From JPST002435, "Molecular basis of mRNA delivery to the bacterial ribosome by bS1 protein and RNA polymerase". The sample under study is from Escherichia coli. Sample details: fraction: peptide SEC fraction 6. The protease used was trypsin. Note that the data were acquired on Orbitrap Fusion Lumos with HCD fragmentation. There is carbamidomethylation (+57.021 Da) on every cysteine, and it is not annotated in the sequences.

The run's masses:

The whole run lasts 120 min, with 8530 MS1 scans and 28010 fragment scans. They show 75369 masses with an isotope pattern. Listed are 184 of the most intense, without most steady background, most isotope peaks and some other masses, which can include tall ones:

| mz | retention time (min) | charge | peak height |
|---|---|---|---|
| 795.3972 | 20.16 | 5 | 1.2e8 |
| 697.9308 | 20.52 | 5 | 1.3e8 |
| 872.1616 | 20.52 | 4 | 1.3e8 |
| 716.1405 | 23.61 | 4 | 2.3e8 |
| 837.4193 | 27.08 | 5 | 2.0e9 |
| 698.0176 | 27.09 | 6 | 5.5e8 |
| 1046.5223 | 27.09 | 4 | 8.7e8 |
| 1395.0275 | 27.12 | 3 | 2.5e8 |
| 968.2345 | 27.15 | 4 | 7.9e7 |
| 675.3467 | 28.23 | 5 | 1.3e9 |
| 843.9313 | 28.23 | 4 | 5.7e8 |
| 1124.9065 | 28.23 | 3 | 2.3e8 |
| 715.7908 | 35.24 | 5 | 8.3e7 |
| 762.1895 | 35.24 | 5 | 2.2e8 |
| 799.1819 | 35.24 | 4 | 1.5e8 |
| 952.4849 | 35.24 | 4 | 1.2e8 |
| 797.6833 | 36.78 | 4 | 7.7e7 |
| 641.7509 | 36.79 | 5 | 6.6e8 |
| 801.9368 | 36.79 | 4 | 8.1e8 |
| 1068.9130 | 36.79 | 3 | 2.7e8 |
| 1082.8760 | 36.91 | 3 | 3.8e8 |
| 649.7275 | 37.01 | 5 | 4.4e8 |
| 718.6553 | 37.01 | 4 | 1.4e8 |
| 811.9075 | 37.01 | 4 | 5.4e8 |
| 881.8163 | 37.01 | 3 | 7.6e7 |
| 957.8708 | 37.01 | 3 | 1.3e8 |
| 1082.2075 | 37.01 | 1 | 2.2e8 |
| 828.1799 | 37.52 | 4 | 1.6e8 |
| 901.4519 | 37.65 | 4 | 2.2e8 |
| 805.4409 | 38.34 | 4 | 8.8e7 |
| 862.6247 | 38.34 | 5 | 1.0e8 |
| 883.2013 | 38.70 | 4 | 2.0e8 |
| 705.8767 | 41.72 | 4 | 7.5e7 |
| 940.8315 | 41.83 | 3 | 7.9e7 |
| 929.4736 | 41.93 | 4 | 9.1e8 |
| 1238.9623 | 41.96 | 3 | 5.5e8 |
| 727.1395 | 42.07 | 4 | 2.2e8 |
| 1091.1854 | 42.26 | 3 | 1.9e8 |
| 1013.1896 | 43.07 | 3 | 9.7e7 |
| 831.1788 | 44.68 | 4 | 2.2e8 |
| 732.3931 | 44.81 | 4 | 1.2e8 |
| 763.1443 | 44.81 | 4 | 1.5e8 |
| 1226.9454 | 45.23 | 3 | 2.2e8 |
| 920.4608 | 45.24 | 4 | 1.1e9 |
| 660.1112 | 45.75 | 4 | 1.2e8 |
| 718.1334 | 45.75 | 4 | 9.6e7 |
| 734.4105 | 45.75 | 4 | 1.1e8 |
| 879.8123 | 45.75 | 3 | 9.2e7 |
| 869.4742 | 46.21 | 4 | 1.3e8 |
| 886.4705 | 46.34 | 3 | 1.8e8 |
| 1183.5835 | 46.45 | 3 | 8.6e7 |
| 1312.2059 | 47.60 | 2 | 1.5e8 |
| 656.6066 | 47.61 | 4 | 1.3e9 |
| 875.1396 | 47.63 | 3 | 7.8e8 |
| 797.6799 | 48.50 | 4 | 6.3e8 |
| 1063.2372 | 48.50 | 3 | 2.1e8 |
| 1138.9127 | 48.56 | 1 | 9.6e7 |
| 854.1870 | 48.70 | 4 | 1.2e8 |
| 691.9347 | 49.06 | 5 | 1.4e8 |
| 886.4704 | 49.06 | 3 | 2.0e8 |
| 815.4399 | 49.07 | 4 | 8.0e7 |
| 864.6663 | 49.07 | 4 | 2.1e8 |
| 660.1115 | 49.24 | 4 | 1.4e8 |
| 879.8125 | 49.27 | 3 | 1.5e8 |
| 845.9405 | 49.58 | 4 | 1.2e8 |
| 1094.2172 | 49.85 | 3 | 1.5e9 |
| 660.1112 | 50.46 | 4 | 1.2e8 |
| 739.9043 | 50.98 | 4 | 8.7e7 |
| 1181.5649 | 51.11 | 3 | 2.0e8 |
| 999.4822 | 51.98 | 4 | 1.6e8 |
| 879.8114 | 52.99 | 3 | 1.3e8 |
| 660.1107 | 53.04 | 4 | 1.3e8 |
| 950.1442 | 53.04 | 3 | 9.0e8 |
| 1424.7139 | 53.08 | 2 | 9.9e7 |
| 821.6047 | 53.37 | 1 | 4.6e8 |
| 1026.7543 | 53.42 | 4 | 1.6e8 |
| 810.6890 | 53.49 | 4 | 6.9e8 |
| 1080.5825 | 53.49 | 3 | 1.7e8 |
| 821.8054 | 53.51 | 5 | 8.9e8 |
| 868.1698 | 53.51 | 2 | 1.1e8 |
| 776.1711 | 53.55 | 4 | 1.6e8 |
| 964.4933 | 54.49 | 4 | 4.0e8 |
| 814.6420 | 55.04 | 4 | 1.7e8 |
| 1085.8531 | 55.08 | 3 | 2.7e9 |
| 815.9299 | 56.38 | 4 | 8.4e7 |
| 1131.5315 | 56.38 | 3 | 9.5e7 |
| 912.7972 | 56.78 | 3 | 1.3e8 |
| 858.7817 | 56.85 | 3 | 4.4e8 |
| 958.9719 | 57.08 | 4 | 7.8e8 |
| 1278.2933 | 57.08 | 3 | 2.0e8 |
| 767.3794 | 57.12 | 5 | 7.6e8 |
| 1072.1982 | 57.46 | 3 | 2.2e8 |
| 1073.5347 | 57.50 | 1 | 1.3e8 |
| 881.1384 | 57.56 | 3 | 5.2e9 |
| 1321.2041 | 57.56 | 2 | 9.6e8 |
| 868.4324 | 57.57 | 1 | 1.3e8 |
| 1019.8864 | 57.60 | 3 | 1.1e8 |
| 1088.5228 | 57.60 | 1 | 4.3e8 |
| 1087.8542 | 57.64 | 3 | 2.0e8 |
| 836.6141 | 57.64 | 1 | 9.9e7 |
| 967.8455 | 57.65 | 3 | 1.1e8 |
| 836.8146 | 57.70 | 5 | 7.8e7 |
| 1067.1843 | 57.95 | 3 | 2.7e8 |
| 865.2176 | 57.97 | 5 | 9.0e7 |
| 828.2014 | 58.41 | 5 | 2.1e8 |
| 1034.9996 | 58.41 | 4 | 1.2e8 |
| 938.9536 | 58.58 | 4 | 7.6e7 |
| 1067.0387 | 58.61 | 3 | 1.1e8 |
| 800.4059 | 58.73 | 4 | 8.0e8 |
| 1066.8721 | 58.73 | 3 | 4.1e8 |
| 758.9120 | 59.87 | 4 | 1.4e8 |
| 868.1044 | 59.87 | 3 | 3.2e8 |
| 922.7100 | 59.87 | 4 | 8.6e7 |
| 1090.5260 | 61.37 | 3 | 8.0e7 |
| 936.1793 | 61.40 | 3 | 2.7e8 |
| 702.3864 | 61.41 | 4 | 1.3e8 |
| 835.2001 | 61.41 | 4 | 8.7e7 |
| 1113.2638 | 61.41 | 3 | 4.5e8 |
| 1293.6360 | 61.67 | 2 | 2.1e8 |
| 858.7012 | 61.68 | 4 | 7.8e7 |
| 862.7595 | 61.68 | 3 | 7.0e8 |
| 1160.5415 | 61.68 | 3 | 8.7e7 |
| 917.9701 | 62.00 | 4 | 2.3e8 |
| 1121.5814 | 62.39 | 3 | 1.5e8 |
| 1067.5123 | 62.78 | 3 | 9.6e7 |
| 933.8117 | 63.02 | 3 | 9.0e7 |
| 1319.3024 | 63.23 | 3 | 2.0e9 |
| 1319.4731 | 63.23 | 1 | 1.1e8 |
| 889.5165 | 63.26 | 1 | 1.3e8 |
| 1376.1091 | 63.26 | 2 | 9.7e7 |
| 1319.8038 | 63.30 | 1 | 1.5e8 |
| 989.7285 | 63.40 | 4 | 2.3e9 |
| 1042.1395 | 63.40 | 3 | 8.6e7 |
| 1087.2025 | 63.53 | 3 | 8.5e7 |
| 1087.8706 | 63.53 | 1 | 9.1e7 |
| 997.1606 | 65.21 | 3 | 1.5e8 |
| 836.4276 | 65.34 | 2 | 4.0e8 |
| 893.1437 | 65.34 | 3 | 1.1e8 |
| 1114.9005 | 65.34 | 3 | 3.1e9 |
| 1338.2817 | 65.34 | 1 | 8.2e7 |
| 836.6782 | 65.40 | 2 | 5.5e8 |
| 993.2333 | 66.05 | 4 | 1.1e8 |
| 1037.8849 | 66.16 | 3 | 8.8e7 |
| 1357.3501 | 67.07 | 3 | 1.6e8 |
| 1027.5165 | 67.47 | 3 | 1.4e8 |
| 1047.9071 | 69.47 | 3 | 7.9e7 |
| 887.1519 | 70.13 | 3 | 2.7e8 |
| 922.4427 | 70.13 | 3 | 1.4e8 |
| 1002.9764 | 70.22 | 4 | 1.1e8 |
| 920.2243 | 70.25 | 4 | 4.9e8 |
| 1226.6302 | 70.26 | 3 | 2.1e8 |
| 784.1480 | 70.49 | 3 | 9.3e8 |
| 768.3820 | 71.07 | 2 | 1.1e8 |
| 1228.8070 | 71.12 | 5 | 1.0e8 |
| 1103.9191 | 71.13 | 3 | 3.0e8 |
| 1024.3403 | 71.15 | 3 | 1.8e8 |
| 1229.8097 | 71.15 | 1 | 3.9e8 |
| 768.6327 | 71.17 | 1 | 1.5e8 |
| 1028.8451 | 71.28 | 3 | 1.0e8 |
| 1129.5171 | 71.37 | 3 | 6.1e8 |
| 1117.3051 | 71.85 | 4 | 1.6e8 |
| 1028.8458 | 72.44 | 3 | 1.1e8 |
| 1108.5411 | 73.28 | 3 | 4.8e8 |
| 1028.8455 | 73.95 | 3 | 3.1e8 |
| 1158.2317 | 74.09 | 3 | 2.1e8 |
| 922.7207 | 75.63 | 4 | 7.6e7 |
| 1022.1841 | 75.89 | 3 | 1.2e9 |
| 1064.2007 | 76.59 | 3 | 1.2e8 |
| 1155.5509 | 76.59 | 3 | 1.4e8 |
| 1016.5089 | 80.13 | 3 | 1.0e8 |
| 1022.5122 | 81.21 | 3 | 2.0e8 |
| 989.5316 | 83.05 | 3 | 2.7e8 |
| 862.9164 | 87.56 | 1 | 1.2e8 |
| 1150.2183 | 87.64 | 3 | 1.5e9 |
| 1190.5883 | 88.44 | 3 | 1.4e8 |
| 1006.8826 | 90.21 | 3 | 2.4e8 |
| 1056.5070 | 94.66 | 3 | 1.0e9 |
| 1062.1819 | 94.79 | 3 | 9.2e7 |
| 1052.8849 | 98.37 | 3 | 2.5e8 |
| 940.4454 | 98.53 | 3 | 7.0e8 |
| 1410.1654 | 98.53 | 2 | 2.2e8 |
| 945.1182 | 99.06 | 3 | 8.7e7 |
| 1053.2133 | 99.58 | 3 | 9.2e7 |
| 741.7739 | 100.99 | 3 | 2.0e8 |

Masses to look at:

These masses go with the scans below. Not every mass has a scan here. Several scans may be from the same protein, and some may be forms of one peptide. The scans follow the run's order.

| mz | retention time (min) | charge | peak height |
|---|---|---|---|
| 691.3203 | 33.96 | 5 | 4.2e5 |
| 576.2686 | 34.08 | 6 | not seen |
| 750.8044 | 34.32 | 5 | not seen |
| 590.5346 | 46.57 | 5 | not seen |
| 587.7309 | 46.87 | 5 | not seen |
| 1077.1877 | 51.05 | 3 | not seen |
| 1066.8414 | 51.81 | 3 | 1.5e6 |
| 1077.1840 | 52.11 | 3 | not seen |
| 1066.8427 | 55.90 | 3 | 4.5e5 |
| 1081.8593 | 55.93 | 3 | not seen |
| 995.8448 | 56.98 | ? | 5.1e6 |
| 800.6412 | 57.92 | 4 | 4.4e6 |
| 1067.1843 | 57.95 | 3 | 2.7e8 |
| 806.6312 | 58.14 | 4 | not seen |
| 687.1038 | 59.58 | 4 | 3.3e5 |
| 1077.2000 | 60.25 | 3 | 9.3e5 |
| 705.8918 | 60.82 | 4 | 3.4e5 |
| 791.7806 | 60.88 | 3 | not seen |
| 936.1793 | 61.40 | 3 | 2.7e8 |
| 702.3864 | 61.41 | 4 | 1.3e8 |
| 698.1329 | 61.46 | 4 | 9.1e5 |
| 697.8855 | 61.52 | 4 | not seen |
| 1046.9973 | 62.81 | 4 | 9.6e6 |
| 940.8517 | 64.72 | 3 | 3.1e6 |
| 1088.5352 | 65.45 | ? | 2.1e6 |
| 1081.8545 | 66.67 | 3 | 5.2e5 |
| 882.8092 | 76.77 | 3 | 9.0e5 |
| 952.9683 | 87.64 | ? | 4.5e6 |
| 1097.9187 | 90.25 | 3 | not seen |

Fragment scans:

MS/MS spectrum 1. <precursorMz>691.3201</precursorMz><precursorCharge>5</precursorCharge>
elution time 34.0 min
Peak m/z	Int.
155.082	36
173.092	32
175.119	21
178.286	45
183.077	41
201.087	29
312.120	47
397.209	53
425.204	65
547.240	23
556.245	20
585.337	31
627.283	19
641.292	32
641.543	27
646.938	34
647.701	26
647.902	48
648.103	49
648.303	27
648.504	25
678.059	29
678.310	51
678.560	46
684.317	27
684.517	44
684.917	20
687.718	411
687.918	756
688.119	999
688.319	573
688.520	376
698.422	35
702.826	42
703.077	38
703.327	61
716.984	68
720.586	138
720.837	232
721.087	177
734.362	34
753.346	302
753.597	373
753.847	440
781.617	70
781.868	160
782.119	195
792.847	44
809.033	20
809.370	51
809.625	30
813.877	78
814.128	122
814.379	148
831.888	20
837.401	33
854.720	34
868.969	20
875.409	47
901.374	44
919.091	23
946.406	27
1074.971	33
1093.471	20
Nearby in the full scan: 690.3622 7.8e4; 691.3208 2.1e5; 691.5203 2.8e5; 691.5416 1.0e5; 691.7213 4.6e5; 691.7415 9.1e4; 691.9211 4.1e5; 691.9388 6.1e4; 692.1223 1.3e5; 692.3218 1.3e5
Rank 1: EAEIMAVFHYIPLHGCPAGEHFGEFHGEDR
Match probability: 90%
Lower-ranked matches: nothing close
From: dTDP-4-amino-4,6-dideoxygalactose transaminase (wecE, P27833)
Annotation:
173.09  a2
175.12  y1
183.08  b2-H2O
201.09  b2
312.12  b3-H2O
425.20  b4-H2O
547.24  y9++
556.25  b5-H2O
627.28  b6-H2O
646.94  y17+++
687.72  p-H2O^5
687.92  p-NH3^5
688.12  p-NH3^5 M+1
688.32  p-NH3^5 M+2
688.52  p-NH3^5 M+3
716.98  y19+++
792.85  y14++
809.03  y21+++
809.37  y21+++ M+1
854.72  y22+++
901.37  y16++
946.41  y8
1074.97  y19++
1093.47  y9

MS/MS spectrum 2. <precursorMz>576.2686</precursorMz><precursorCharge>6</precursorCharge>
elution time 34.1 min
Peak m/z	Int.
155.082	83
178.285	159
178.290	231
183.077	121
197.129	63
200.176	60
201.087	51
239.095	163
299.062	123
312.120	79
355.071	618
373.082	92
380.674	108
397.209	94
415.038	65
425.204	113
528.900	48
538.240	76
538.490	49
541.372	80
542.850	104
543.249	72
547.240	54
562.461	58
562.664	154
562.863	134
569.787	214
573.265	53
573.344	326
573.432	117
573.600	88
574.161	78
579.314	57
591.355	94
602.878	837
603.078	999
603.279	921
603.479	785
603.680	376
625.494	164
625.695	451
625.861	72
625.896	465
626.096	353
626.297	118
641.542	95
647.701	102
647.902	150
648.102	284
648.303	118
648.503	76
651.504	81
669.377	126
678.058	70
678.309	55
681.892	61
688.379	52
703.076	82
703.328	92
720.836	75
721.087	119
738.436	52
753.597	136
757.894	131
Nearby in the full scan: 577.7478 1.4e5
Rank 1: EAEIMAVFHYIPLHGCPAGEHFGEFHGEDR
Match probability: 60%
Lower-ranked matches: nothing close
From: dTDP-4-amino-4,6-dideoxygalactose transaminase (wecE, P27833), if the peptide is right
Annotation:
183.08  b2-H2O
201.09  b2
312.12  b3-H2O
380.67  y6++
425.20  b4-H2O
528.90  y14+++
538.24  y9-H2O++
547.24  y9++
573.27  p-H2O^6
573.43  p-NH3^6
573.60  p-NH3^6 M+1
757.89  b13++

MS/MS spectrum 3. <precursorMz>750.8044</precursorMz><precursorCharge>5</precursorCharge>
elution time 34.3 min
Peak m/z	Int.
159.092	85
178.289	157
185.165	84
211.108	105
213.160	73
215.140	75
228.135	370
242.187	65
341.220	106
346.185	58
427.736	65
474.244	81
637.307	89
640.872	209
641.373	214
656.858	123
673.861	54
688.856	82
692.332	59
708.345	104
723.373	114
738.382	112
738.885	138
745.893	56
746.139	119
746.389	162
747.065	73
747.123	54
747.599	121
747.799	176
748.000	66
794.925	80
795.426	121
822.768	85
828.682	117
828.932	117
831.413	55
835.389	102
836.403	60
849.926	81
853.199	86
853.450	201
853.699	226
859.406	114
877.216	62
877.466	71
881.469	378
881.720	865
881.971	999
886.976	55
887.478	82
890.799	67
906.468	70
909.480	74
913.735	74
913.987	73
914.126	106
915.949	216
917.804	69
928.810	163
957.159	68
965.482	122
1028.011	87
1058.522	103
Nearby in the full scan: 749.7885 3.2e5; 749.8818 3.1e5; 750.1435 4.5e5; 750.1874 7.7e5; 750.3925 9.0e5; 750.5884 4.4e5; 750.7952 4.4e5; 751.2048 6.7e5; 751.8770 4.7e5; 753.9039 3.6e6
Rank 1: VQLVETVIKPALANGTWVIGDRHDLSTQAYQGGGR
Match probability: 90%
Lower-ranked matches: nothing close
From: Thymidylate kinase (tmk, Q8X8H6)
Annotation:
159.09  Imm-W
211.11  b2-NH3
228.14  b2
341.22  b3
346.19  y4
474.24  y5
637.31  y6
708.35  y7
836.40  y8
859.41  y16++
914.13  y26+++
915.95  y17++
965.48  y18++
1058.52  y19++

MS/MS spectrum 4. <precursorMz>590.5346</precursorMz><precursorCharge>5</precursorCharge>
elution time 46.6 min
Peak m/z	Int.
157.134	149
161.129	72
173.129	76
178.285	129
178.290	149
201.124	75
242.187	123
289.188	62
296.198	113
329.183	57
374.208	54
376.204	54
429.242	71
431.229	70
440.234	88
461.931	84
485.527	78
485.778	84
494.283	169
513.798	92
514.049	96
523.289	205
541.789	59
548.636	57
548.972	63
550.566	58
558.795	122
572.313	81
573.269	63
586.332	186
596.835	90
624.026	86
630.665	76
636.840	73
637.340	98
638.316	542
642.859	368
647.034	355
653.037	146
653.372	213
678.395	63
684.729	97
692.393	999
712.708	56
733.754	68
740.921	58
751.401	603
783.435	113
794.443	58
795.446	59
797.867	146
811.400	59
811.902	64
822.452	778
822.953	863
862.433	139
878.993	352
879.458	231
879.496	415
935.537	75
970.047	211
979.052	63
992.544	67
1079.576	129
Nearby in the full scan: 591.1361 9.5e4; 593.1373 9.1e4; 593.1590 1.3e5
Rank 1: not identified

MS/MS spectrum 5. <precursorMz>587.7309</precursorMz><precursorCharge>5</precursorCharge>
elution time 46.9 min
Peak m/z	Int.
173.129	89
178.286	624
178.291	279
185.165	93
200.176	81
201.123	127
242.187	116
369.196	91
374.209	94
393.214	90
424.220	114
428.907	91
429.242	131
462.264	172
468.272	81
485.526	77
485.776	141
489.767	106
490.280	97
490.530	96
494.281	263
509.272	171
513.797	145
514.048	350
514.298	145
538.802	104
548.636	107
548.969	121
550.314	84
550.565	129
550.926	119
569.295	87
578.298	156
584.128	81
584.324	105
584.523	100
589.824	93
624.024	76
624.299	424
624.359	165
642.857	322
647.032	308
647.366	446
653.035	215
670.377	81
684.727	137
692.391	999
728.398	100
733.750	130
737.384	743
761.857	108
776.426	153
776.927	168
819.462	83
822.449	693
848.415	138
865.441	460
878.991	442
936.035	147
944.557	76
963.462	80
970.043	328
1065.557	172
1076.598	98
Rank 1: KDFGKRPQVLDVPYLLSIQLDSFQK
Match probability: 90%
Lower-ranked matches: nothing close
From: DNA-directed RNA polymerase subunit beta (rpoB, P0A8V4)
Annotation:
173.13  internal-LS-CO
201.12  internal-LS
369.20  y6++
374.21  internal-PYL
424.22  y7-H2O++
428.91  b11+++
429.24  b11+++ M+1
489.77  y8++
494.28  b13+++
509.27  y4
548.64  b14+++
548.97  b14+++ M+1
584.13  p-H2O^5
584.32  p-NH3^5
584.52  p-NH3^5 M+1
589.82  y10++
624.02  b16+++
624.30  y5
624.36  b16+++ M+1
642.86  b11++
653.04  b17+++
692.39  b12++
737.38  y6
776.43  y13++
776.93  y13++ M+1
822.45  b14++
848.42  y7-NH3
865.44  y7
878.99  b15++
970.04  b17-H2O++
1065.56  y9

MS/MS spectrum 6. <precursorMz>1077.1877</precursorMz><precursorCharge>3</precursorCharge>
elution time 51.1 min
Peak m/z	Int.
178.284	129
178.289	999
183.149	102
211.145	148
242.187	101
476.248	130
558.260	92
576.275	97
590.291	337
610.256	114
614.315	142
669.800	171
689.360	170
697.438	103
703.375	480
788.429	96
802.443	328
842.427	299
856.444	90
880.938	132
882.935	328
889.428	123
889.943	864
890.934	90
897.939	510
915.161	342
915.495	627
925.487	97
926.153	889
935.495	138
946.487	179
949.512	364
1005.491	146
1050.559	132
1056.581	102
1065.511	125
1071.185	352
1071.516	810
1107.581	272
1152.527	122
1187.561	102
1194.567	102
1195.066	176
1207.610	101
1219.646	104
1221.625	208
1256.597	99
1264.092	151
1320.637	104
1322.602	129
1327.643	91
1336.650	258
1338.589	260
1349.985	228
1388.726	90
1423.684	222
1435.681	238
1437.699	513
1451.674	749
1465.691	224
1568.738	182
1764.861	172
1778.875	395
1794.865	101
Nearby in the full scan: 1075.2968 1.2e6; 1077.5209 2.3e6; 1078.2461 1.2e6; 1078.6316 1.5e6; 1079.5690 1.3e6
Rank 1: DIKEQEVYM(+15.99)GEIPLMTDNGTFVINGTE(+14.02)R
Match probability: 80%
Lower-ranked matches: nothing close
From: DNA-directed RNA polymerase subunit beta (rpoB, P0A8V4), if the peptide is right
Annotation:
183.15  internal-IP-CO
211.15  internal-IP
242.19  internal-IK
476.25  y4
558.26  internal-PLMTD
590.29  y5
614.32  b5
669.80  b11++
703.38  y6
802.44  y7
842.43  b7
880.94  y16-H2O++
889.94  y16++
946.49  y17++
949.51  y8
1005.49  b8
1050.56  y9
1071.19  p-H2O+++
1071.52  p-NH3+++
1107.58  y10
1152.53  b9
1194.57  y21++
1195.07  y21++ M+1
1221.63  y11
1264.09  b22++
1320.64  b23++
1336.65  y12
1338.59  b11
1423.68  a12
1437.70  y13
1451.67  b12
1568.74  y14
1778.88  y16

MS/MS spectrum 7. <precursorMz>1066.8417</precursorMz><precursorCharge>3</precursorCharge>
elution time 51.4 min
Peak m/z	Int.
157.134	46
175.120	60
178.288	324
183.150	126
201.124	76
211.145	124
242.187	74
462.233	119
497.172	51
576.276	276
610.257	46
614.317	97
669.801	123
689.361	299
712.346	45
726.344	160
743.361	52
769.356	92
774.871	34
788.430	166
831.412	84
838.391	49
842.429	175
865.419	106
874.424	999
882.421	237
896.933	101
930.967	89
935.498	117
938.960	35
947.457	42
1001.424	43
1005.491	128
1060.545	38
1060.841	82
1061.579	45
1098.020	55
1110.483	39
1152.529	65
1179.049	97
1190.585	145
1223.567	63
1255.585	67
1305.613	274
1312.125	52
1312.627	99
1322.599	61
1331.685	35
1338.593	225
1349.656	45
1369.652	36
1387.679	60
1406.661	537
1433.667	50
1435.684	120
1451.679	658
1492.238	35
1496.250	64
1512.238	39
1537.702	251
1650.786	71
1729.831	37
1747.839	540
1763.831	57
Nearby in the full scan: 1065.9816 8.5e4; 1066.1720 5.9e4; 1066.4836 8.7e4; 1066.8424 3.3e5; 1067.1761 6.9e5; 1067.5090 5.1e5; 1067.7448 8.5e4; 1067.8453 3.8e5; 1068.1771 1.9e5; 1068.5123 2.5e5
Rank 1: DIKEQEVYM(+15.99)GEIPLMTDN(-17.03)GTFVINGTER
Match probability: 70%
Lower-ranked matches: nothing close
From: DNA-directed RNA polymerase subunit beta (rpoB, P0A8V4), if the peptide is right
Annotation:
175.12  y1
183.15  internal-IP-CO
201.12  a2
211.15  internal-IP
242.19  internal-IK
462.23  y4
497.17  internal-YM(+15.99)GE
576.28  y5
614.32  b5
669.80  b11++
689.36  y6
726.34  b12++
743.36  b6
769.36  y14++
774.87  b13++
788.43  y7
831.41  b14++
842.43  b7
865.42  y16-H2O++
874.42  y16++
896.93  b15++
930.97  y17++
935.50  y8
947.46  b16++
1005.49  b8
1060.84  p-H2O+++
1152.53  b9
1179.05  y21++
1190.59  y11
1255.59  b22++
1305.61  y12
1312.13  b23++
1312.63  b23++ M+1
1338.59  b11
1387.68  b12-CH4SO
1406.66  y13
1433.67  b12-H2O
1451.68  b12
1537.70  y14
1650.79  y15
1729.83  y16-H2O
1747.84  y16

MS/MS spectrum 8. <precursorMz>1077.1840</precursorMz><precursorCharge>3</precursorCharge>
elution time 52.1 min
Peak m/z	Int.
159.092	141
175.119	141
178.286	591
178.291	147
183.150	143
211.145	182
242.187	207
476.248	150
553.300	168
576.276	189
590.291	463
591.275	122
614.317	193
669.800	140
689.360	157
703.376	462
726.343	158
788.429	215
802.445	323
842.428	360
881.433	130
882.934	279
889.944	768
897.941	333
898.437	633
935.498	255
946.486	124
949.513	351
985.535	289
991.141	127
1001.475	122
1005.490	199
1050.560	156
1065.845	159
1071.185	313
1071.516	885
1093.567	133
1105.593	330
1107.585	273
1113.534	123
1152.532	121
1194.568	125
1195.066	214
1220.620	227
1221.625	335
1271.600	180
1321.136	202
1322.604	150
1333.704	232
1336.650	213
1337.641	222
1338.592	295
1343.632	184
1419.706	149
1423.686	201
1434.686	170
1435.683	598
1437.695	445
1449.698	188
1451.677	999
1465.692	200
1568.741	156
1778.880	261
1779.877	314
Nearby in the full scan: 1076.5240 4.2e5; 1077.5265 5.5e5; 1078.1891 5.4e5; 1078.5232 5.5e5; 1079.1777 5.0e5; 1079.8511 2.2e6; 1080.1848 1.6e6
Rank 1: DIKEQEVYM(+15.99)GEIPLMTDNGTFVINGTE(+14.02)R
Match probability: 85%
Lower-ranked matches: nothing close
From: DNA-directed RNA polymerase subunit beta (rpoB, P0A8V4)
Annotation:
175.12  y1
183.15  internal-IP-CO
211.15  internal-IP
242.19  internal-IK
476.25  y4
590.29  y5
614.32  b5
669.80  b11++
703.38  y6
726.34  b12++
802.45  y7
842.43  b7
881.43  y16-NH3++
889.94  y16++
946.49  y17++
949.51  y8
1005.49  b8
1050.56  y9
1071.19  p-H2O+++
1071.52  p-NH3+++
1107.59  y10
1152.53  b9
1194.57  y21++
1195.07  y21++ M+1
1221.63  y11
1336.65  y12
1338.59  b11
1423.69  a12
1437.70  y13
1451.68  b12
1568.74  y14
1778.88  y16
1779.88  y16 M+1

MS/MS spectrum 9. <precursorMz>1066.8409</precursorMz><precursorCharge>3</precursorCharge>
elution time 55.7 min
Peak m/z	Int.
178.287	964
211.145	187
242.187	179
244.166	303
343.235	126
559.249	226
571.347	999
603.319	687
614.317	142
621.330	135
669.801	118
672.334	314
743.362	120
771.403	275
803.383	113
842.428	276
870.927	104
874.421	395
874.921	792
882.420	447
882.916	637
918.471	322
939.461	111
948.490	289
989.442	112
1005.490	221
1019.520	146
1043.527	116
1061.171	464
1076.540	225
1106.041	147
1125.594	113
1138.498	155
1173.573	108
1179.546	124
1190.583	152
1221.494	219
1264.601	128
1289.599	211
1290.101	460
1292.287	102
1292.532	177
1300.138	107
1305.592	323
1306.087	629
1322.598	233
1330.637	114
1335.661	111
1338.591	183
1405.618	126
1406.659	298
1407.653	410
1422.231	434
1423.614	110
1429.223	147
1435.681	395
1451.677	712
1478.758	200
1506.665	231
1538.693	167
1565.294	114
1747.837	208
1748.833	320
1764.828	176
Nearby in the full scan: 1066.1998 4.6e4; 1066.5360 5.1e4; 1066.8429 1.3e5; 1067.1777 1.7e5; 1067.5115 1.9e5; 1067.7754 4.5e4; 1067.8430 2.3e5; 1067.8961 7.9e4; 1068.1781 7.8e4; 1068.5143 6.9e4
Relative to scan 8, this peptide measures about 31.03 Da lighter. Shared peaks include that scan's b5, b7, b8, b11, b11++ and b12. Moved by the same mass: that scan's y5 to 559.25, y6 to 672.33, y7 to 771.40, y8 to 918.47, y9 to 1019.52.
Rank 1: DIKEQEVYM(+15.99)GEIPLMTDNGTFVIN(-17.03)GTER
Match probability: 65%
Lower-ranked matches: nothing close
From: DNA-directed RNA polymerase subunit beta (rpoB, P0A8V4), if the peptide is right
Annotation:
559.25  y5
614.32  b5
669.80  b11++
672.33  y6
743.36  b6
771.40  y7
842.43  b7
874.42  y16++
874.92  y16++ M+1
918.47  y8
1005.49  b8
1019.52  y9
1061.17  p-NH3+++
1076.54  y10
1190.58  y11
1338.59  b11
1406.66  y13
1407.65  y13 M+1
1451.68  b12
1747.84  y16
1748.83  y16 M+1

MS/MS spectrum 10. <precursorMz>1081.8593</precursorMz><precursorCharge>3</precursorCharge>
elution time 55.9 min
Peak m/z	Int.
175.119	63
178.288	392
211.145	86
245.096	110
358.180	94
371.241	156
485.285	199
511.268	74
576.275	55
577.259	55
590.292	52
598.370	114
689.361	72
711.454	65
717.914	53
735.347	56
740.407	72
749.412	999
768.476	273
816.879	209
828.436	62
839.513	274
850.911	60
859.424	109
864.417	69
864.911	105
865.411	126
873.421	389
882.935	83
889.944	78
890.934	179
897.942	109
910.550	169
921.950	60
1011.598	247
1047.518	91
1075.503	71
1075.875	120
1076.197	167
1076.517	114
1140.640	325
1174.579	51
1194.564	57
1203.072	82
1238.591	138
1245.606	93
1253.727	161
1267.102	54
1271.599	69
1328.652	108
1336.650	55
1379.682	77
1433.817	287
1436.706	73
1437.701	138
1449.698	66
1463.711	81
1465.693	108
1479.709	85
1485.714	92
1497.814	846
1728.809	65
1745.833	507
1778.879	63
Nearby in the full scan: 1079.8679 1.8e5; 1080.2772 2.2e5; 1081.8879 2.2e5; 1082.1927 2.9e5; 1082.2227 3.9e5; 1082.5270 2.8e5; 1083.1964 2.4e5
Rank 1: DIKEQE(+14.02)VYM(+15.99)GEIPLMTD(+14.02)NGTFVINGTER
Match probability: 15%
Lower-ranked matches: DIKE(+14.02)QEVYM(+15.99)GEIPLMTD(+14.02)NGTFVINGTER (10%); D(+14.02)IKEQEVYM(+15.99)GEIPLMTD(+14.02)NGTFVINGTER (5%)
Localization is not certain.
From: DNA-directed RNA polymerase subunit beta (rpoB, P0A8V4), if the peptide is right
Annotation (first sequence):
175.12  y1
576.28  y5
689.36  y6
889.94  y16++
1194.56  y21++
1336.65  y12
1437.70  y13
1465.69  b12
1778.88  y16

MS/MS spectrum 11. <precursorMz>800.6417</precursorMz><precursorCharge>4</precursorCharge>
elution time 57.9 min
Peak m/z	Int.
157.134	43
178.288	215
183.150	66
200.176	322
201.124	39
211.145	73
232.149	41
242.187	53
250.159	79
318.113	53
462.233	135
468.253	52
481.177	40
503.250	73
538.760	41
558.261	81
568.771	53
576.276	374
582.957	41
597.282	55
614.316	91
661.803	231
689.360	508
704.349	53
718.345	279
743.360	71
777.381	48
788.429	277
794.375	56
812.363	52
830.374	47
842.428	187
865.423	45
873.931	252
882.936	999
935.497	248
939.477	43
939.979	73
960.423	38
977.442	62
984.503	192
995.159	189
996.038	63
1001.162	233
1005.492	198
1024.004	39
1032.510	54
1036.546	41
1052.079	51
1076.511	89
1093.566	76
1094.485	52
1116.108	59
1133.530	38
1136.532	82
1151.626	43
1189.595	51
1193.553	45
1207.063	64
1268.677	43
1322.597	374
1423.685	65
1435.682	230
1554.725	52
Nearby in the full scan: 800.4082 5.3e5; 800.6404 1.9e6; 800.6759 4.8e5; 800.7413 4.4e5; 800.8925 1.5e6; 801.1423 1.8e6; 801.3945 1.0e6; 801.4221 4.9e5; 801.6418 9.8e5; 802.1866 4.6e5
Relative to scan 8, the neutral mass is about 29.99 Da lighter. The peaks in common include that scan's b5, b7 and b8.
Rank 1: DIKEQEVYMGEIPLMTDNGTFVINGTER
Match probability: 99%
Lower-ranked matches: nothing close
From: DNA-directed RNA polymerase subunit beta (rpoB, P0A8V4)
Annotation:
183.15  internal-IP-CO
201.12  a2
211.15  internal-IP
242.19  internal-IK
318.11  internal-MGE
462.23  y4
468.25  y8++
481.18  internal-YMGE
503.25  b8++
558.26  y5-H2O
568.77  b9++
576.28  y5
597.28  b10++
614.32  b5
661.80  b11++
689.36  y6
718.35  b12++
743.36  b6
788.43  y7
842.43  b7
873.93  y16-H2O++
882.94  y16++
935.50  y8
939.48  y17++
939.98  y17++ M+1
1005.49  b8
1024.00  y19-NH3++
1032.51  y19++
1036.55  y9
1093.57  y10
1136.53  b9
1189.60  y11-H2O
1193.55  b10
1322.60  b11
1423.69  y13
1435.68  b12
1554.73  y14

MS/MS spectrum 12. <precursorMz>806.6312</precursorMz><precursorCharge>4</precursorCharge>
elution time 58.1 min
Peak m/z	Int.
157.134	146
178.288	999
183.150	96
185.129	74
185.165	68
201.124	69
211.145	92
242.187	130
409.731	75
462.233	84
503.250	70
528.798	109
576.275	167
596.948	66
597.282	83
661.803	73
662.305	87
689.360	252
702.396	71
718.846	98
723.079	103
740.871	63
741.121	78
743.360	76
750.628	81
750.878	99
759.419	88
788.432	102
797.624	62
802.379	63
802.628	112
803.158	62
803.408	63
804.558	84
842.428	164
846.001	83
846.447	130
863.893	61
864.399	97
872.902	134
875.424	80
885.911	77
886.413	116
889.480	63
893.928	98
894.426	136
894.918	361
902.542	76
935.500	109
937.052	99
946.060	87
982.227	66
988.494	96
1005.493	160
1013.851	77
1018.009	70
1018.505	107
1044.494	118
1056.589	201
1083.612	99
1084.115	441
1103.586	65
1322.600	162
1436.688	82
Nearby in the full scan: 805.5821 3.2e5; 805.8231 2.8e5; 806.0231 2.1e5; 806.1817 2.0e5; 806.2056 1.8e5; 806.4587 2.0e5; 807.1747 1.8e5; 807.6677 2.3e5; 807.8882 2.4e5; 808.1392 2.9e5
Rank 1: DIKEQEVYMGEIPLMTDNGTFVINGTER plus an aluminium ion in place of three protons (+23.958 Da), site not determined
Match probability: 40%
Lower-ranked matches: nothing close
From: DNA-directed RNA polymerase subunit beta (rpoB, P0A8V4), if the peptide is right
Annotation:
201.12  a2
462.23  y4
503.25  b8++
576.28  y5
597.28  b10++
661.80  b11++
662.31  b11++ M+1
689.36  y6
743.36  b6
788.43  y7
802.38  p-NH3++++
802.63  p-NH3++++ M+1
842.43  b7
885.91  y16-H2O++
886.41  y16-H2O++ M+1
894.92  y16++
935.50  y8
1005.49  b8
1044.49  y19++
1322.60  b11

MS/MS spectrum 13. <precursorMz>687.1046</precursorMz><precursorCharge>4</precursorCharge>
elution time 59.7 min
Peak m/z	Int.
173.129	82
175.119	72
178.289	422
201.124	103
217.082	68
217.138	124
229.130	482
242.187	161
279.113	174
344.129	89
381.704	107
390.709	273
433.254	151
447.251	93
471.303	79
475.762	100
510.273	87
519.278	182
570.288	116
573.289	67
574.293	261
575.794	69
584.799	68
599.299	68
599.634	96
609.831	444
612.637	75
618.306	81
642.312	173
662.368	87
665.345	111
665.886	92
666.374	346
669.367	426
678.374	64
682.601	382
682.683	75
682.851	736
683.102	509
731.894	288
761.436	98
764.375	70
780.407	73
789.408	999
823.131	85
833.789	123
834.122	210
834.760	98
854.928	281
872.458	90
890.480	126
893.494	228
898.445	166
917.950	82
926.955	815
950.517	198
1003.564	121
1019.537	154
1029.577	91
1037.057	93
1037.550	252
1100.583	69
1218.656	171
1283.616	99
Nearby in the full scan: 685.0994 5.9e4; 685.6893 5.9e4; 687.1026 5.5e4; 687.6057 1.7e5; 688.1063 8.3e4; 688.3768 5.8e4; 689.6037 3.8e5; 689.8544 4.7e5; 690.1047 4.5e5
Rank 1: MITHISPLGSMDMLSQLEVDMLKR
Match probability: 99%
Lower-ranked matches: nothing close
From: Pyrimidine/purine nucleotide 5'-monophosphate nucleosidase (ppnN, P0ADS0)
Annotation:
173.13  internal-IS-CO
175.12  y1
201.12  internal-IS
217.14  a2
242.19  internal-LK
381.70  b7-H2O++
390.71  b7++
447.25  b8++
475.76  b9++
510.27  b10-H2O++
519.28  b10++
570.29  y14+++
575.79  b11-H2O++
584.80  b11++
599.30  y15+++
599.63  y15+++ M+1
609.83  y10++
618.31  y16+++
642.31  b12++
662.37  y5
665.35  b6-H2O
666.37  y11++
682.60  p-H2O++++
682.85  p-NH3++++
683.10  p-NH3++++ M+1
731.89  y12++
761.44  y6
764.38  b14++
780.41  b7
789.41  y13++
854.93  y14++
890.48  y7
893.49  b8
898.45  y15++
917.95  y16-H2O++
926.96  y16++
950.52  b9
1003.56  y8
1019.54  b10-H2O
1037.55  b10
1218.66  y10
1283.62  b12

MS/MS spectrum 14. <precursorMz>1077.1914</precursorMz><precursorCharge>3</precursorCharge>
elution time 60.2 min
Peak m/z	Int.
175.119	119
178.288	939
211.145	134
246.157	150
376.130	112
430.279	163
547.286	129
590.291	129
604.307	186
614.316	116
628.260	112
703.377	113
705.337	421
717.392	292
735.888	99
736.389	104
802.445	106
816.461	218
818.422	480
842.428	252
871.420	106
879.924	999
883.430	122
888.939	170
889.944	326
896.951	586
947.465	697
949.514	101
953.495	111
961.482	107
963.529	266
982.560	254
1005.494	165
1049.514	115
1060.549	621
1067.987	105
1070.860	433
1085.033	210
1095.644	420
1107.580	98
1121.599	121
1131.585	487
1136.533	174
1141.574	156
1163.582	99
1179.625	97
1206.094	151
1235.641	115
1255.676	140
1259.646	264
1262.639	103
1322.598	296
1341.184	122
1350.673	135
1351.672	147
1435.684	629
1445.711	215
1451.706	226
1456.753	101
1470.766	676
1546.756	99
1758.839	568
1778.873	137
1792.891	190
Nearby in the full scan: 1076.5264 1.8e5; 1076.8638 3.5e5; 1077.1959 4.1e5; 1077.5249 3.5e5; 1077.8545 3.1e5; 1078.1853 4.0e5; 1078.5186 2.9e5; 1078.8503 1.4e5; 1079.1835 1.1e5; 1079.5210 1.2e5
Rank 1: DIKEQEVYMGEIPLM(+15.99)TDNGTFVINGTE(+14.02)R
Match probability: 35%
Lower-ranked matches: nothing close
From: DNA-directed RNA polymerase subunit beta (rpoB, P0A8V4), if the peptide is right
Annotation:
175.12  y1
590.29  y5
614.32  b5
703.38  y6
802.45  y7
842.43  b7
888.94  y16-H2O++
947.47  b16++
949.51  y8
1005.49  b8
1107.58  y10
1136.53  b9
1322.60  b11
1435.68  b12

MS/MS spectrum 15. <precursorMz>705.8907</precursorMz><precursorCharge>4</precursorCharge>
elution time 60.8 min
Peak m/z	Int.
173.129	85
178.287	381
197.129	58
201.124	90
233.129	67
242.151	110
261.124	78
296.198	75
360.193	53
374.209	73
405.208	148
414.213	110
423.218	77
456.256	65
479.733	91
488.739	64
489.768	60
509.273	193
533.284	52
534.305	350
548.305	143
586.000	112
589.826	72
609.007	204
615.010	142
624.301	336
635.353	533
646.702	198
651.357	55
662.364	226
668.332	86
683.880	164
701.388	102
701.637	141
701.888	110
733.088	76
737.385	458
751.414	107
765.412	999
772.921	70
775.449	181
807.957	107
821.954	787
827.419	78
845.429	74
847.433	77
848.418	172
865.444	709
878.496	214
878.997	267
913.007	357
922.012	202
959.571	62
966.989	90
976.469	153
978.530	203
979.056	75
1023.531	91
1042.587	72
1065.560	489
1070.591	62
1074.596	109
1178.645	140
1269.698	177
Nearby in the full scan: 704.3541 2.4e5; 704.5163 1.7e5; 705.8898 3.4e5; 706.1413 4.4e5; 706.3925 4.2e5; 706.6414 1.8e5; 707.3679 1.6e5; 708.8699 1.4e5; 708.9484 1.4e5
Rank 1: unidentified

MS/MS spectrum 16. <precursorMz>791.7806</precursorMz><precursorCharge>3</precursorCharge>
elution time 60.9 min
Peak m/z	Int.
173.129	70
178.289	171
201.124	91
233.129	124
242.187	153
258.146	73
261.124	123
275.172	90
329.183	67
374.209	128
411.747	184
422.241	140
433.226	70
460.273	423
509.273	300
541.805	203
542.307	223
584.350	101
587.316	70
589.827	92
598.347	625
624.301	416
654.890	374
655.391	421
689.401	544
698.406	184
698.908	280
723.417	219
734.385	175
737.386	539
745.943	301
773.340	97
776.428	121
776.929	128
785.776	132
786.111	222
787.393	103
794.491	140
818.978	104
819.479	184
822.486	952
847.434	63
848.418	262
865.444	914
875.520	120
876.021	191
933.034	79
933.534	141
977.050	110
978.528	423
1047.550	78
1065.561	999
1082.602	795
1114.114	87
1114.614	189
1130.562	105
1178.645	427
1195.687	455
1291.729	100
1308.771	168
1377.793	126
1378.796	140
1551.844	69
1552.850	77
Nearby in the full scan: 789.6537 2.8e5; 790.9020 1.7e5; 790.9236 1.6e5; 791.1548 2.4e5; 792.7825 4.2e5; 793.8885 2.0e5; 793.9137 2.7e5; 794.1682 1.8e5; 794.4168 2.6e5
Rank 1: R(+14.02)PQVLDVPYLLSIQLDSFQK
Match probability: 45%
Lower-ranked matches: RPQVLD(+14.02)VPYLLSIQLDSFQK (40%)
Localization is not certain.
From: DNA-directed RNA polymerase subunit beta (rpoB, P0A8V4)
Annotation (first sequence):
173.13  internal-LS-CO
201.12  internal-LS
233.13  internal-PY-CO
258.15  y2-NH3
261.12  internal-PY
275.17  y2
329.18  internal-SIQ
374.21  internal-PYL
411.75  b7++
422.24  y3
433.23  y7++
460.27  b8++
509.27  y4
541.81  b9++
542.31  b9++ M+1
589.83  y10++
598.35  b10++
624.30  y5
654.89  b11++
655.39  b11++ M+1
689.40  b12-H2O++
698.41  b12++
698.91  b12++ M+1
723.42  b6
737.39  y6
745.94  b13-H2O++
776.43  y13++
776.93  y13++ M+1
785.78  p-H2O+++
786.11  p-NH3+++
794.49  a7
818.98  b14++
819.48  b14++ M+1
822.49  b7
847.43  y7-H2O
848.42  y7-NH3
865.44  y7
875.52  b15++
876.02  b15++ M+1
933.03  b16++
933.53  b16++ M+1
978.53  y8
1047.55  y9-H2O
1065.56  y9
1082.60  b9
1114.11  b19++
1114.61  b19++ M+1
1178.65  y10
1195.69  b10
1291.73  y11
1308.77  b11
1377.79  b12-H2O
1378.80  b12-H2O M+1
1551.84  y13
1552.85  y13 M+1

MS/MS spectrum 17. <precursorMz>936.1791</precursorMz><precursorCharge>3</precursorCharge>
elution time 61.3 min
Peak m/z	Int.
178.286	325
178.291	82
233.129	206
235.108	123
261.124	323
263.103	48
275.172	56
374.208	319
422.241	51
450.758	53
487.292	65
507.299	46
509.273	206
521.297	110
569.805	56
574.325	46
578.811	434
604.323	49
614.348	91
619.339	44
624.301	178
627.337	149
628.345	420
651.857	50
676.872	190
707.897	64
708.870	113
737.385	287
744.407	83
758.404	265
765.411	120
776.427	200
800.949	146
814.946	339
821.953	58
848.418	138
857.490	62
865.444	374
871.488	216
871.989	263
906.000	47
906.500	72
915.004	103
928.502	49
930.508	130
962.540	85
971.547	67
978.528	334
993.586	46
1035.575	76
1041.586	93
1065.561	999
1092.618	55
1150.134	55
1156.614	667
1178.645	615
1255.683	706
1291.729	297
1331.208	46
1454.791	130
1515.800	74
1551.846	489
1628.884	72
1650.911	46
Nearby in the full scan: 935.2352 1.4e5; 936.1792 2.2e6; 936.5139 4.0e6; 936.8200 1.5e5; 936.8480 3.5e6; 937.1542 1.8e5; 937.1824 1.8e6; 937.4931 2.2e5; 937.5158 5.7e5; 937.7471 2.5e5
Relative to scan 5, the neutral mass is about 128.10 Da lighter. Shared peaks include that scan's y4, y5, y6, y7, y9 and y13++. Moved by the same mass, divided by the ion's charge: scan 5's b11++ to 578.81 (b10++ here), b12++ to 628.35 (b11++ here), b14++ to 758.40 (b13++ here), b15++ to 814.95 (b14++ here).
Rank 1: DFGKRPQVLDVPYLLSIQLDSFQK
Match probability: 99%
Lower-ranked matches: nothing close
From: DNA-directed RNA polymerase subunit beta (rpoB, P0A8V4)
Annotation:
233.13  internal-PY-CO
235.11  a2
261.12  internal-PY
263.10  b2
275.17  y2
374.21  internal-PYL
422.24  y3
487.29  internal-PYLL
509.27  y4
521.30  b9++
569.81  b10-H2O++
574.33  internal-PYLLS
578.81  b10++
604.32  b5
619.34  b11-H2O++
624.30  y5
628.35  b11++
676.87  b12++
737.39  y6
758.40  b13++
776.43  y13++
814.95  b14++
848.42  y7-NH3
865.44  y7
871.49  b15++
871.99  b15++ M+1
906.00  b16-H2O++
906.50  b16-H2O++ M+1
915.00  b16++
928.50  b8
930.51  p-NH3+++
962.54  b17-H2O++
971.55  b17++
978.53  y8
1035.58  b18++
1041.59  b9
1065.56  y9
1156.61  b10
1178.65  y10
1255.68  b11
1291.73  y11
1454.79  y12
1515.80  b13
1551.85  y13
1628.88  b14
1650.91  y14

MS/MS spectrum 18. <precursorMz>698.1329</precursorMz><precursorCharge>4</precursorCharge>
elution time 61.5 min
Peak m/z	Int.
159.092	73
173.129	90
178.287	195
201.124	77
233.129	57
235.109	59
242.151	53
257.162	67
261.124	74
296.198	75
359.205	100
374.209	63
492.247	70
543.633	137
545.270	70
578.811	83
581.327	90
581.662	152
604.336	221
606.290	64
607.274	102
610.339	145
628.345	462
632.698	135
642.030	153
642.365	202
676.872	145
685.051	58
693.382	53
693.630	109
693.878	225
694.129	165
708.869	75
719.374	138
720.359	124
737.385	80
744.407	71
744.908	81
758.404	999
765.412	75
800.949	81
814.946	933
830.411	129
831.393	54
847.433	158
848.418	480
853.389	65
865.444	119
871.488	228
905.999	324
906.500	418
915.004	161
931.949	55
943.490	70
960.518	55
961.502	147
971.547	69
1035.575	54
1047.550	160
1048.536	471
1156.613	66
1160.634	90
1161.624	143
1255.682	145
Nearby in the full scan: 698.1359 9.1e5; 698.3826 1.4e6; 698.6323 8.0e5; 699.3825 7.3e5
Rank 1: DFGKRPQVLDVPYLLSIQLDSFQ(-17.03)K
Match probability: 30%
Lower-ranked matches: nothing close
From: DNA-directed RNA polymerase subunit beta (rpoB, P0A8V4), if the peptide is right
Annotation:
173.13  internal-LS-CO
201.12  internal-LS
233.13  internal-PY-CO
235.11  a2
242.15  internal-IQ
261.12  internal-PY
374.21  internal-PYL
492.25  y4
543.63  b14+++
578.81  b10++
581.33  b15+++
581.66  b15+++ M+1
607.27  y5
610.34  b16+++
628.35  b11++
676.87  b12++
693.63  p-H2O++++
693.88  p-NH3++++
694.13  p-NH3++++ M+1
720.36  y6
758.40  b13++
814.95  b14++
830.41  y7-H2O
831.39  y7-NH3
848.42  y7
871.49  b15++
906.00  b16-H2O++
906.50  b16-H2O++ M+1
915.00  b16++
943.49  y8-H2O
961.50  y8
971.55  b17++
1035.58  b18++
1048.54  y9
1156.61  b10
1161.62  y10
1255.68  b11

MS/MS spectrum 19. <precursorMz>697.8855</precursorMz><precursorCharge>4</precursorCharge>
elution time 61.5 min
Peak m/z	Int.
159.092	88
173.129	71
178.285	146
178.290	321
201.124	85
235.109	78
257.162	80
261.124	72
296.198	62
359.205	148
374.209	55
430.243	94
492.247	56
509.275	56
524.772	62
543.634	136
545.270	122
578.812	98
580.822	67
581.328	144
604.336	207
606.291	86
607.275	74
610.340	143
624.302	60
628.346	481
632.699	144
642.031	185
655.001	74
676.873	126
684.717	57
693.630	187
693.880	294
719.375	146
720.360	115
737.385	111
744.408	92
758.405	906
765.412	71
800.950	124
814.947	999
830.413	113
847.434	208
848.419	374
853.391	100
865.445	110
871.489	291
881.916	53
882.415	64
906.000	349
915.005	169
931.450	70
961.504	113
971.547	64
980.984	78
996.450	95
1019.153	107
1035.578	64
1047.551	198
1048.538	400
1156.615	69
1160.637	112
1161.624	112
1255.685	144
Rank 1: no peptide assigned

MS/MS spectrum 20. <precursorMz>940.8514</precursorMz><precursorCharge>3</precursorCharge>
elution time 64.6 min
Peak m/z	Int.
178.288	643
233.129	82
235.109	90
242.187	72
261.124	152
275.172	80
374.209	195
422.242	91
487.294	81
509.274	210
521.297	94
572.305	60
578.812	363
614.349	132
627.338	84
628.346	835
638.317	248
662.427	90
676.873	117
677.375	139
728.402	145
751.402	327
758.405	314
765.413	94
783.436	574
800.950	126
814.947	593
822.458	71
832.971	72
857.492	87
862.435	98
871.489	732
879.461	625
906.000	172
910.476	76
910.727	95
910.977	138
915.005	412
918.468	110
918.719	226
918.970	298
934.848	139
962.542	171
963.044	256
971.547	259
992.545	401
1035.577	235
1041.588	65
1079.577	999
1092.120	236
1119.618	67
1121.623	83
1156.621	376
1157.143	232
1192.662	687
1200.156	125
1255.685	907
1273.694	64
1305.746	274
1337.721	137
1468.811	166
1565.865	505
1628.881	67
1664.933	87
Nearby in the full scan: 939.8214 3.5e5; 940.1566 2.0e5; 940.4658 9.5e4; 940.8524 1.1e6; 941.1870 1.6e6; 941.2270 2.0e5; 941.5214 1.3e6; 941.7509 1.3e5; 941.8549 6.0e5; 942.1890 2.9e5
Rank 1: not identified

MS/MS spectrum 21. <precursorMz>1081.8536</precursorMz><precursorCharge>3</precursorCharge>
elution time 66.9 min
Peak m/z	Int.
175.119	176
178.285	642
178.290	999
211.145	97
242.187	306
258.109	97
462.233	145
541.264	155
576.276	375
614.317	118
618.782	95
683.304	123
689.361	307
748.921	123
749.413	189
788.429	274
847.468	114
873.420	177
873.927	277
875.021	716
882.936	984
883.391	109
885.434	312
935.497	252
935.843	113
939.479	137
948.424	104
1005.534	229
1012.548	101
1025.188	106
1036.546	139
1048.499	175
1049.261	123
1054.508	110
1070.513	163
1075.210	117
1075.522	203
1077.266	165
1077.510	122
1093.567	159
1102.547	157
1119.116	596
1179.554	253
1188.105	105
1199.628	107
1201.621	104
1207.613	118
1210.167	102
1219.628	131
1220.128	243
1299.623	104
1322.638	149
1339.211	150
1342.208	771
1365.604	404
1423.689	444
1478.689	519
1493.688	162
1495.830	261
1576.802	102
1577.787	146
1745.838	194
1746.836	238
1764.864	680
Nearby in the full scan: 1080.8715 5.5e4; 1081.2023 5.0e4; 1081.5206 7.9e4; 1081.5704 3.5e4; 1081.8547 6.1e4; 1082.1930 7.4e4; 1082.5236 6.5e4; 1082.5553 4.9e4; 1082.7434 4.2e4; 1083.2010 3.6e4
Compared with scan 11, this peptide measures about 44.00 Da heavier. Shared peaks include that scan's y6, y7, y8, y9, y10, y13, y16++ and y17++.
Rank 1: DIKEQE(+14.02)VYM(+15.99)GE(+14.02)IPLMTDNGTFVINGTER
Match probability: 70%
Lower-ranked matches: nothing close
From: DNA-directed RNA polymerase subunit beta (rpoB, P0A8V4), if the peptide is right
Annotation:
175.12  y1
462.23  y4
576.28  y5
614.32  b5
689.36  y6
788.43  y7
873.93  y16-H2O++
882.94  y16++
935.50  y8
939.48  y17++
1036.55  y9
1093.57  y10
1102.55  b9-CH4SO
1207.61  y11
1322.64  y12
1423.69  y13
1764.86  y16

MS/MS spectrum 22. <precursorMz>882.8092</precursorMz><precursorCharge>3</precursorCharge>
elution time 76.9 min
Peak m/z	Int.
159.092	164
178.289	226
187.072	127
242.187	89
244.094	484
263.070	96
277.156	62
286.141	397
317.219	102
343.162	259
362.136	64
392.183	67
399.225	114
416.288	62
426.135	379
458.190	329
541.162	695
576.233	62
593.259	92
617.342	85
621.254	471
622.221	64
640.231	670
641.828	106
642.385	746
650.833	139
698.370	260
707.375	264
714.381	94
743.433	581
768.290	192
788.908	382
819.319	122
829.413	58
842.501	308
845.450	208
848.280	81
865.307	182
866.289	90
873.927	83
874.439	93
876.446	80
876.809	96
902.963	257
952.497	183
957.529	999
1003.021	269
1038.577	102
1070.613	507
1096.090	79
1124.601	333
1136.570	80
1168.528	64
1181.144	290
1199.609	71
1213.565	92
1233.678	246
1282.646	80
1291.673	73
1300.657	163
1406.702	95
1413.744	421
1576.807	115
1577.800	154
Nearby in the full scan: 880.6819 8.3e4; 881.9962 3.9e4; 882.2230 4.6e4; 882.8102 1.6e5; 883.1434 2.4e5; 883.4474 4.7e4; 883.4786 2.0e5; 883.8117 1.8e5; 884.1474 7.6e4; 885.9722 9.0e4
Rank 1: DAVLGDFRPDLTLYLDVTPEVGLK
Match probability: 99%
Lower-ranked matches: nothing close
From: Thymidylate kinase (tmk, Q8X8H6)
Annotation:
187.07  b2
242.19  y2-H2O
277.16  internal-LY
286.14  b3
317.22  y3
392.18  internal-YLD
399.23  b4
416.29  y4
617.34  y11++
641.83  b12-H2O++
642.39  y6
650.83  b12++
698.37  b13-H2O++
707.38  b13++
743.43  y7
788.91  b14++
842.50  y8
845.45  b15++
874.44  b8
876.81  p-H2O+++
902.96  b16++
952.50  b17++
957.53  y9
1003.02  b18++
1038.58  y18++
1070.61  y10
1096.09  y19++
1124.60  y20++
1181.14  y21++
1199.61  b11
1233.68  y11
1282.65  b12-H2O
1300.66  b12
1413.74  b13
1576.81  b14
1577.80  b14 M+1

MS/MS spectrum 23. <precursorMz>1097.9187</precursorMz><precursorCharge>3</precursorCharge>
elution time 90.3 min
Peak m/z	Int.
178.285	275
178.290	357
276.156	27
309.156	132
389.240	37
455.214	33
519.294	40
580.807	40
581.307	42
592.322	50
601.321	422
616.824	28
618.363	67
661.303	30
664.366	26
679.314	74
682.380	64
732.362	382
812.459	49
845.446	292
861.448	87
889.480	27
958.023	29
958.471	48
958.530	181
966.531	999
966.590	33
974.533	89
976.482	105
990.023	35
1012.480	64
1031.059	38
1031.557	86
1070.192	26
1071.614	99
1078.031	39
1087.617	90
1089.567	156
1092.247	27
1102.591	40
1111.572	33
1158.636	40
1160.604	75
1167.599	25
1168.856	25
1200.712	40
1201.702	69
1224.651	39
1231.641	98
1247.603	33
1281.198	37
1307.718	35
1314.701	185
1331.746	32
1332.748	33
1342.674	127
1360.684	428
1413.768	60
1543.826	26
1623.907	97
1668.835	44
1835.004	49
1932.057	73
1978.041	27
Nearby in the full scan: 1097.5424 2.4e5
Rank 1: FIGMTEPSIIAAEPPNPLVNELIIMPDIEK
Match probability: 99%
Lower-ranked matches: nothing close
From: Pyrimidine/purine nucleotide 5'-monophosphate nucleosidase (ppnN, P0ADS0)
Annotation:
276.16  y2
309.16  internal-PPN
389.24  y3
455.21  internal-PDIE
519.29  internal-PPNPL
592.32  y10-NH3++
601.32  y5
618.36  internal-PPNPLV
661.30  b6-H2O
679.31  b6
732.36  y6
812.46  y14++
845.45  y7
958.02  y17-NH3++
958.47  b9-H2O
958.53  y8
966.53  y17++
976.48  b9
1031.06  y18++
1031.56  y18++ M+1
1071.61  y9
1089.57  b10
1092.25  p-NH3+++
1158.64  y21++
1160.60  b11
1231.64  b12
1314.70  y11
1342.67  b13-H2O
1360.68  b13
1413.77  y12
1623.91  y14
1668.84  b16
1835.00  y16
1932.06  y17
1978.04  b19

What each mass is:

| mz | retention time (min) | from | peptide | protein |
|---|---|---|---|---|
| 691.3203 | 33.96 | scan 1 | EAEIMAVFHYIPLHGCPAGEHFGEFHGEDR | wecE |
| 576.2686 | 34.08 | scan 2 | EAEIMAVFHYIPLHGCPAGEHFGEFHGEDR (uncertain) | wecE, if the peptide is right |
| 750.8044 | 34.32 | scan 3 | VQLVETVIKPALANGTWVIGDRHDLSTQAYQGGGR | tmk |
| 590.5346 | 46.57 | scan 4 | no label | - |
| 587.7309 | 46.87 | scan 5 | KDFGKRPQVLDVPYLLSIQLDSFQK | rpoB |
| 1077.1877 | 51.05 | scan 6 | DIKEQEVYM(+15.99)GEIPLMTDNGTFVINGTE(+14.02)R (uncertain) | rpoB, if the peptide is right |
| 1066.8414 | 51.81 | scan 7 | DIKEQEVYM(+15.99)GEIPLMTDN(-17.03)GTFVINGTER (uncertain) | rpoB, if the peptide is right |
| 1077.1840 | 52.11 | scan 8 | DIKEQEVYM(+15.99)GEIPLMTDNGTFVINGTE(+14.02)R | rpoB |
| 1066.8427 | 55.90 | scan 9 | DIKEQEVYM(+15.99)GEIPLMTDNGTFVIN(-17.03)GTER (uncertain) | rpoB, if the peptide is right |
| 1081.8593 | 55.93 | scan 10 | DIKEQE(+14.02)VYM(+15.99)GEIPLMTD(+14.02)NGTFVINGTER (only a guess) | rpoB, if the peptide is right |
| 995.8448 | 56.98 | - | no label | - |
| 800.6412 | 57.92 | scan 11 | DIKEQEVYMGEIPLMTDNGTFVINGTER | rpoB |
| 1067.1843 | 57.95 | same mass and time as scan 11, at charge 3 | DIKEQEVYMGEIPLMTDNGTFVINGTER | rpoB |
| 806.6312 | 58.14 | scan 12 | DIKEQEVYMGEIPLMTDNGTFVINGTER, carrying an aluminium ion in place of three protons (+23.958 Da) at an undetermined site (only a guess) | rpoB, if the peptide is right |
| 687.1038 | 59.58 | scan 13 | MITHISPLGSMDMLSQLEVDMLKR | ppnN |
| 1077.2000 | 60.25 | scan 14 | DIKEQEVYMGEIPLM(+15.99)TDNGTFVINGTE(+14.02)R (only a guess) | rpoB, if the peptide is right |
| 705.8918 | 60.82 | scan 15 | no label | - |
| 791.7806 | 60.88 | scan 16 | R(+14.02)PQVLDVPYLLSIQLDSFQK (site uncertain) | rpoB |
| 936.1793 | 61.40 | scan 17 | DFGKRPQVLDVPYLLSIQLDSFQK | rpoB |
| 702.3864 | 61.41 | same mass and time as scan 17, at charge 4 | DFGKRPQVLDVPYLLSIQLDSFQK | rpoB |
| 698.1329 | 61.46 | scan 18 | DFGKRPQVLDVPYLLSIQLDSFQ(-17.03)K (only a guess) | rpoB, if the peptide is right |
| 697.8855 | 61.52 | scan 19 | no label | - |
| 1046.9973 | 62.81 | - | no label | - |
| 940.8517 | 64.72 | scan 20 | no label | - |
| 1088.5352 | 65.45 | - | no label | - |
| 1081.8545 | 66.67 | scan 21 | DIKEQE(+14.02)VYM(+15.99)GE(+14.02)IPLMTDNGTFVINGTER (uncertain) | rpoB, if the peptide is right |
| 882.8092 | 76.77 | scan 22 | DAVLGDFRPDLTLYLDVTPEVGLK | tmk |
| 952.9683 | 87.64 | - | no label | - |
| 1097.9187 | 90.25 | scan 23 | FIGMTEPSIIAAEPPNPLVNELIIMPDIEK | ppnN |

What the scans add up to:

- Scans 3 and 22: 2 peptides of Thymidylate kinase (tmk, Q8X8H6). These scans cover residues 79-113 and 125-148 of its 213 residues.
- Scans 5, 8, 11, 16 and 17: 4 peptides of DNA-directed RNA polymerase subunit beta (rpoB, P0A8V4). These scans cover residues 13-37 and 116-143 of its 1342 residues. Scans 6, 7, 9, 10, 12, 14, 18 and 21 may belong here too.
- Scans 13 and 23: 2 peptides of Pyrimidine/purine nucleotide 5'-monophosphate nucleosidase (ppnN, P0ADS0). These scans cover residues 1-24 and 211-240 of its 454 residues.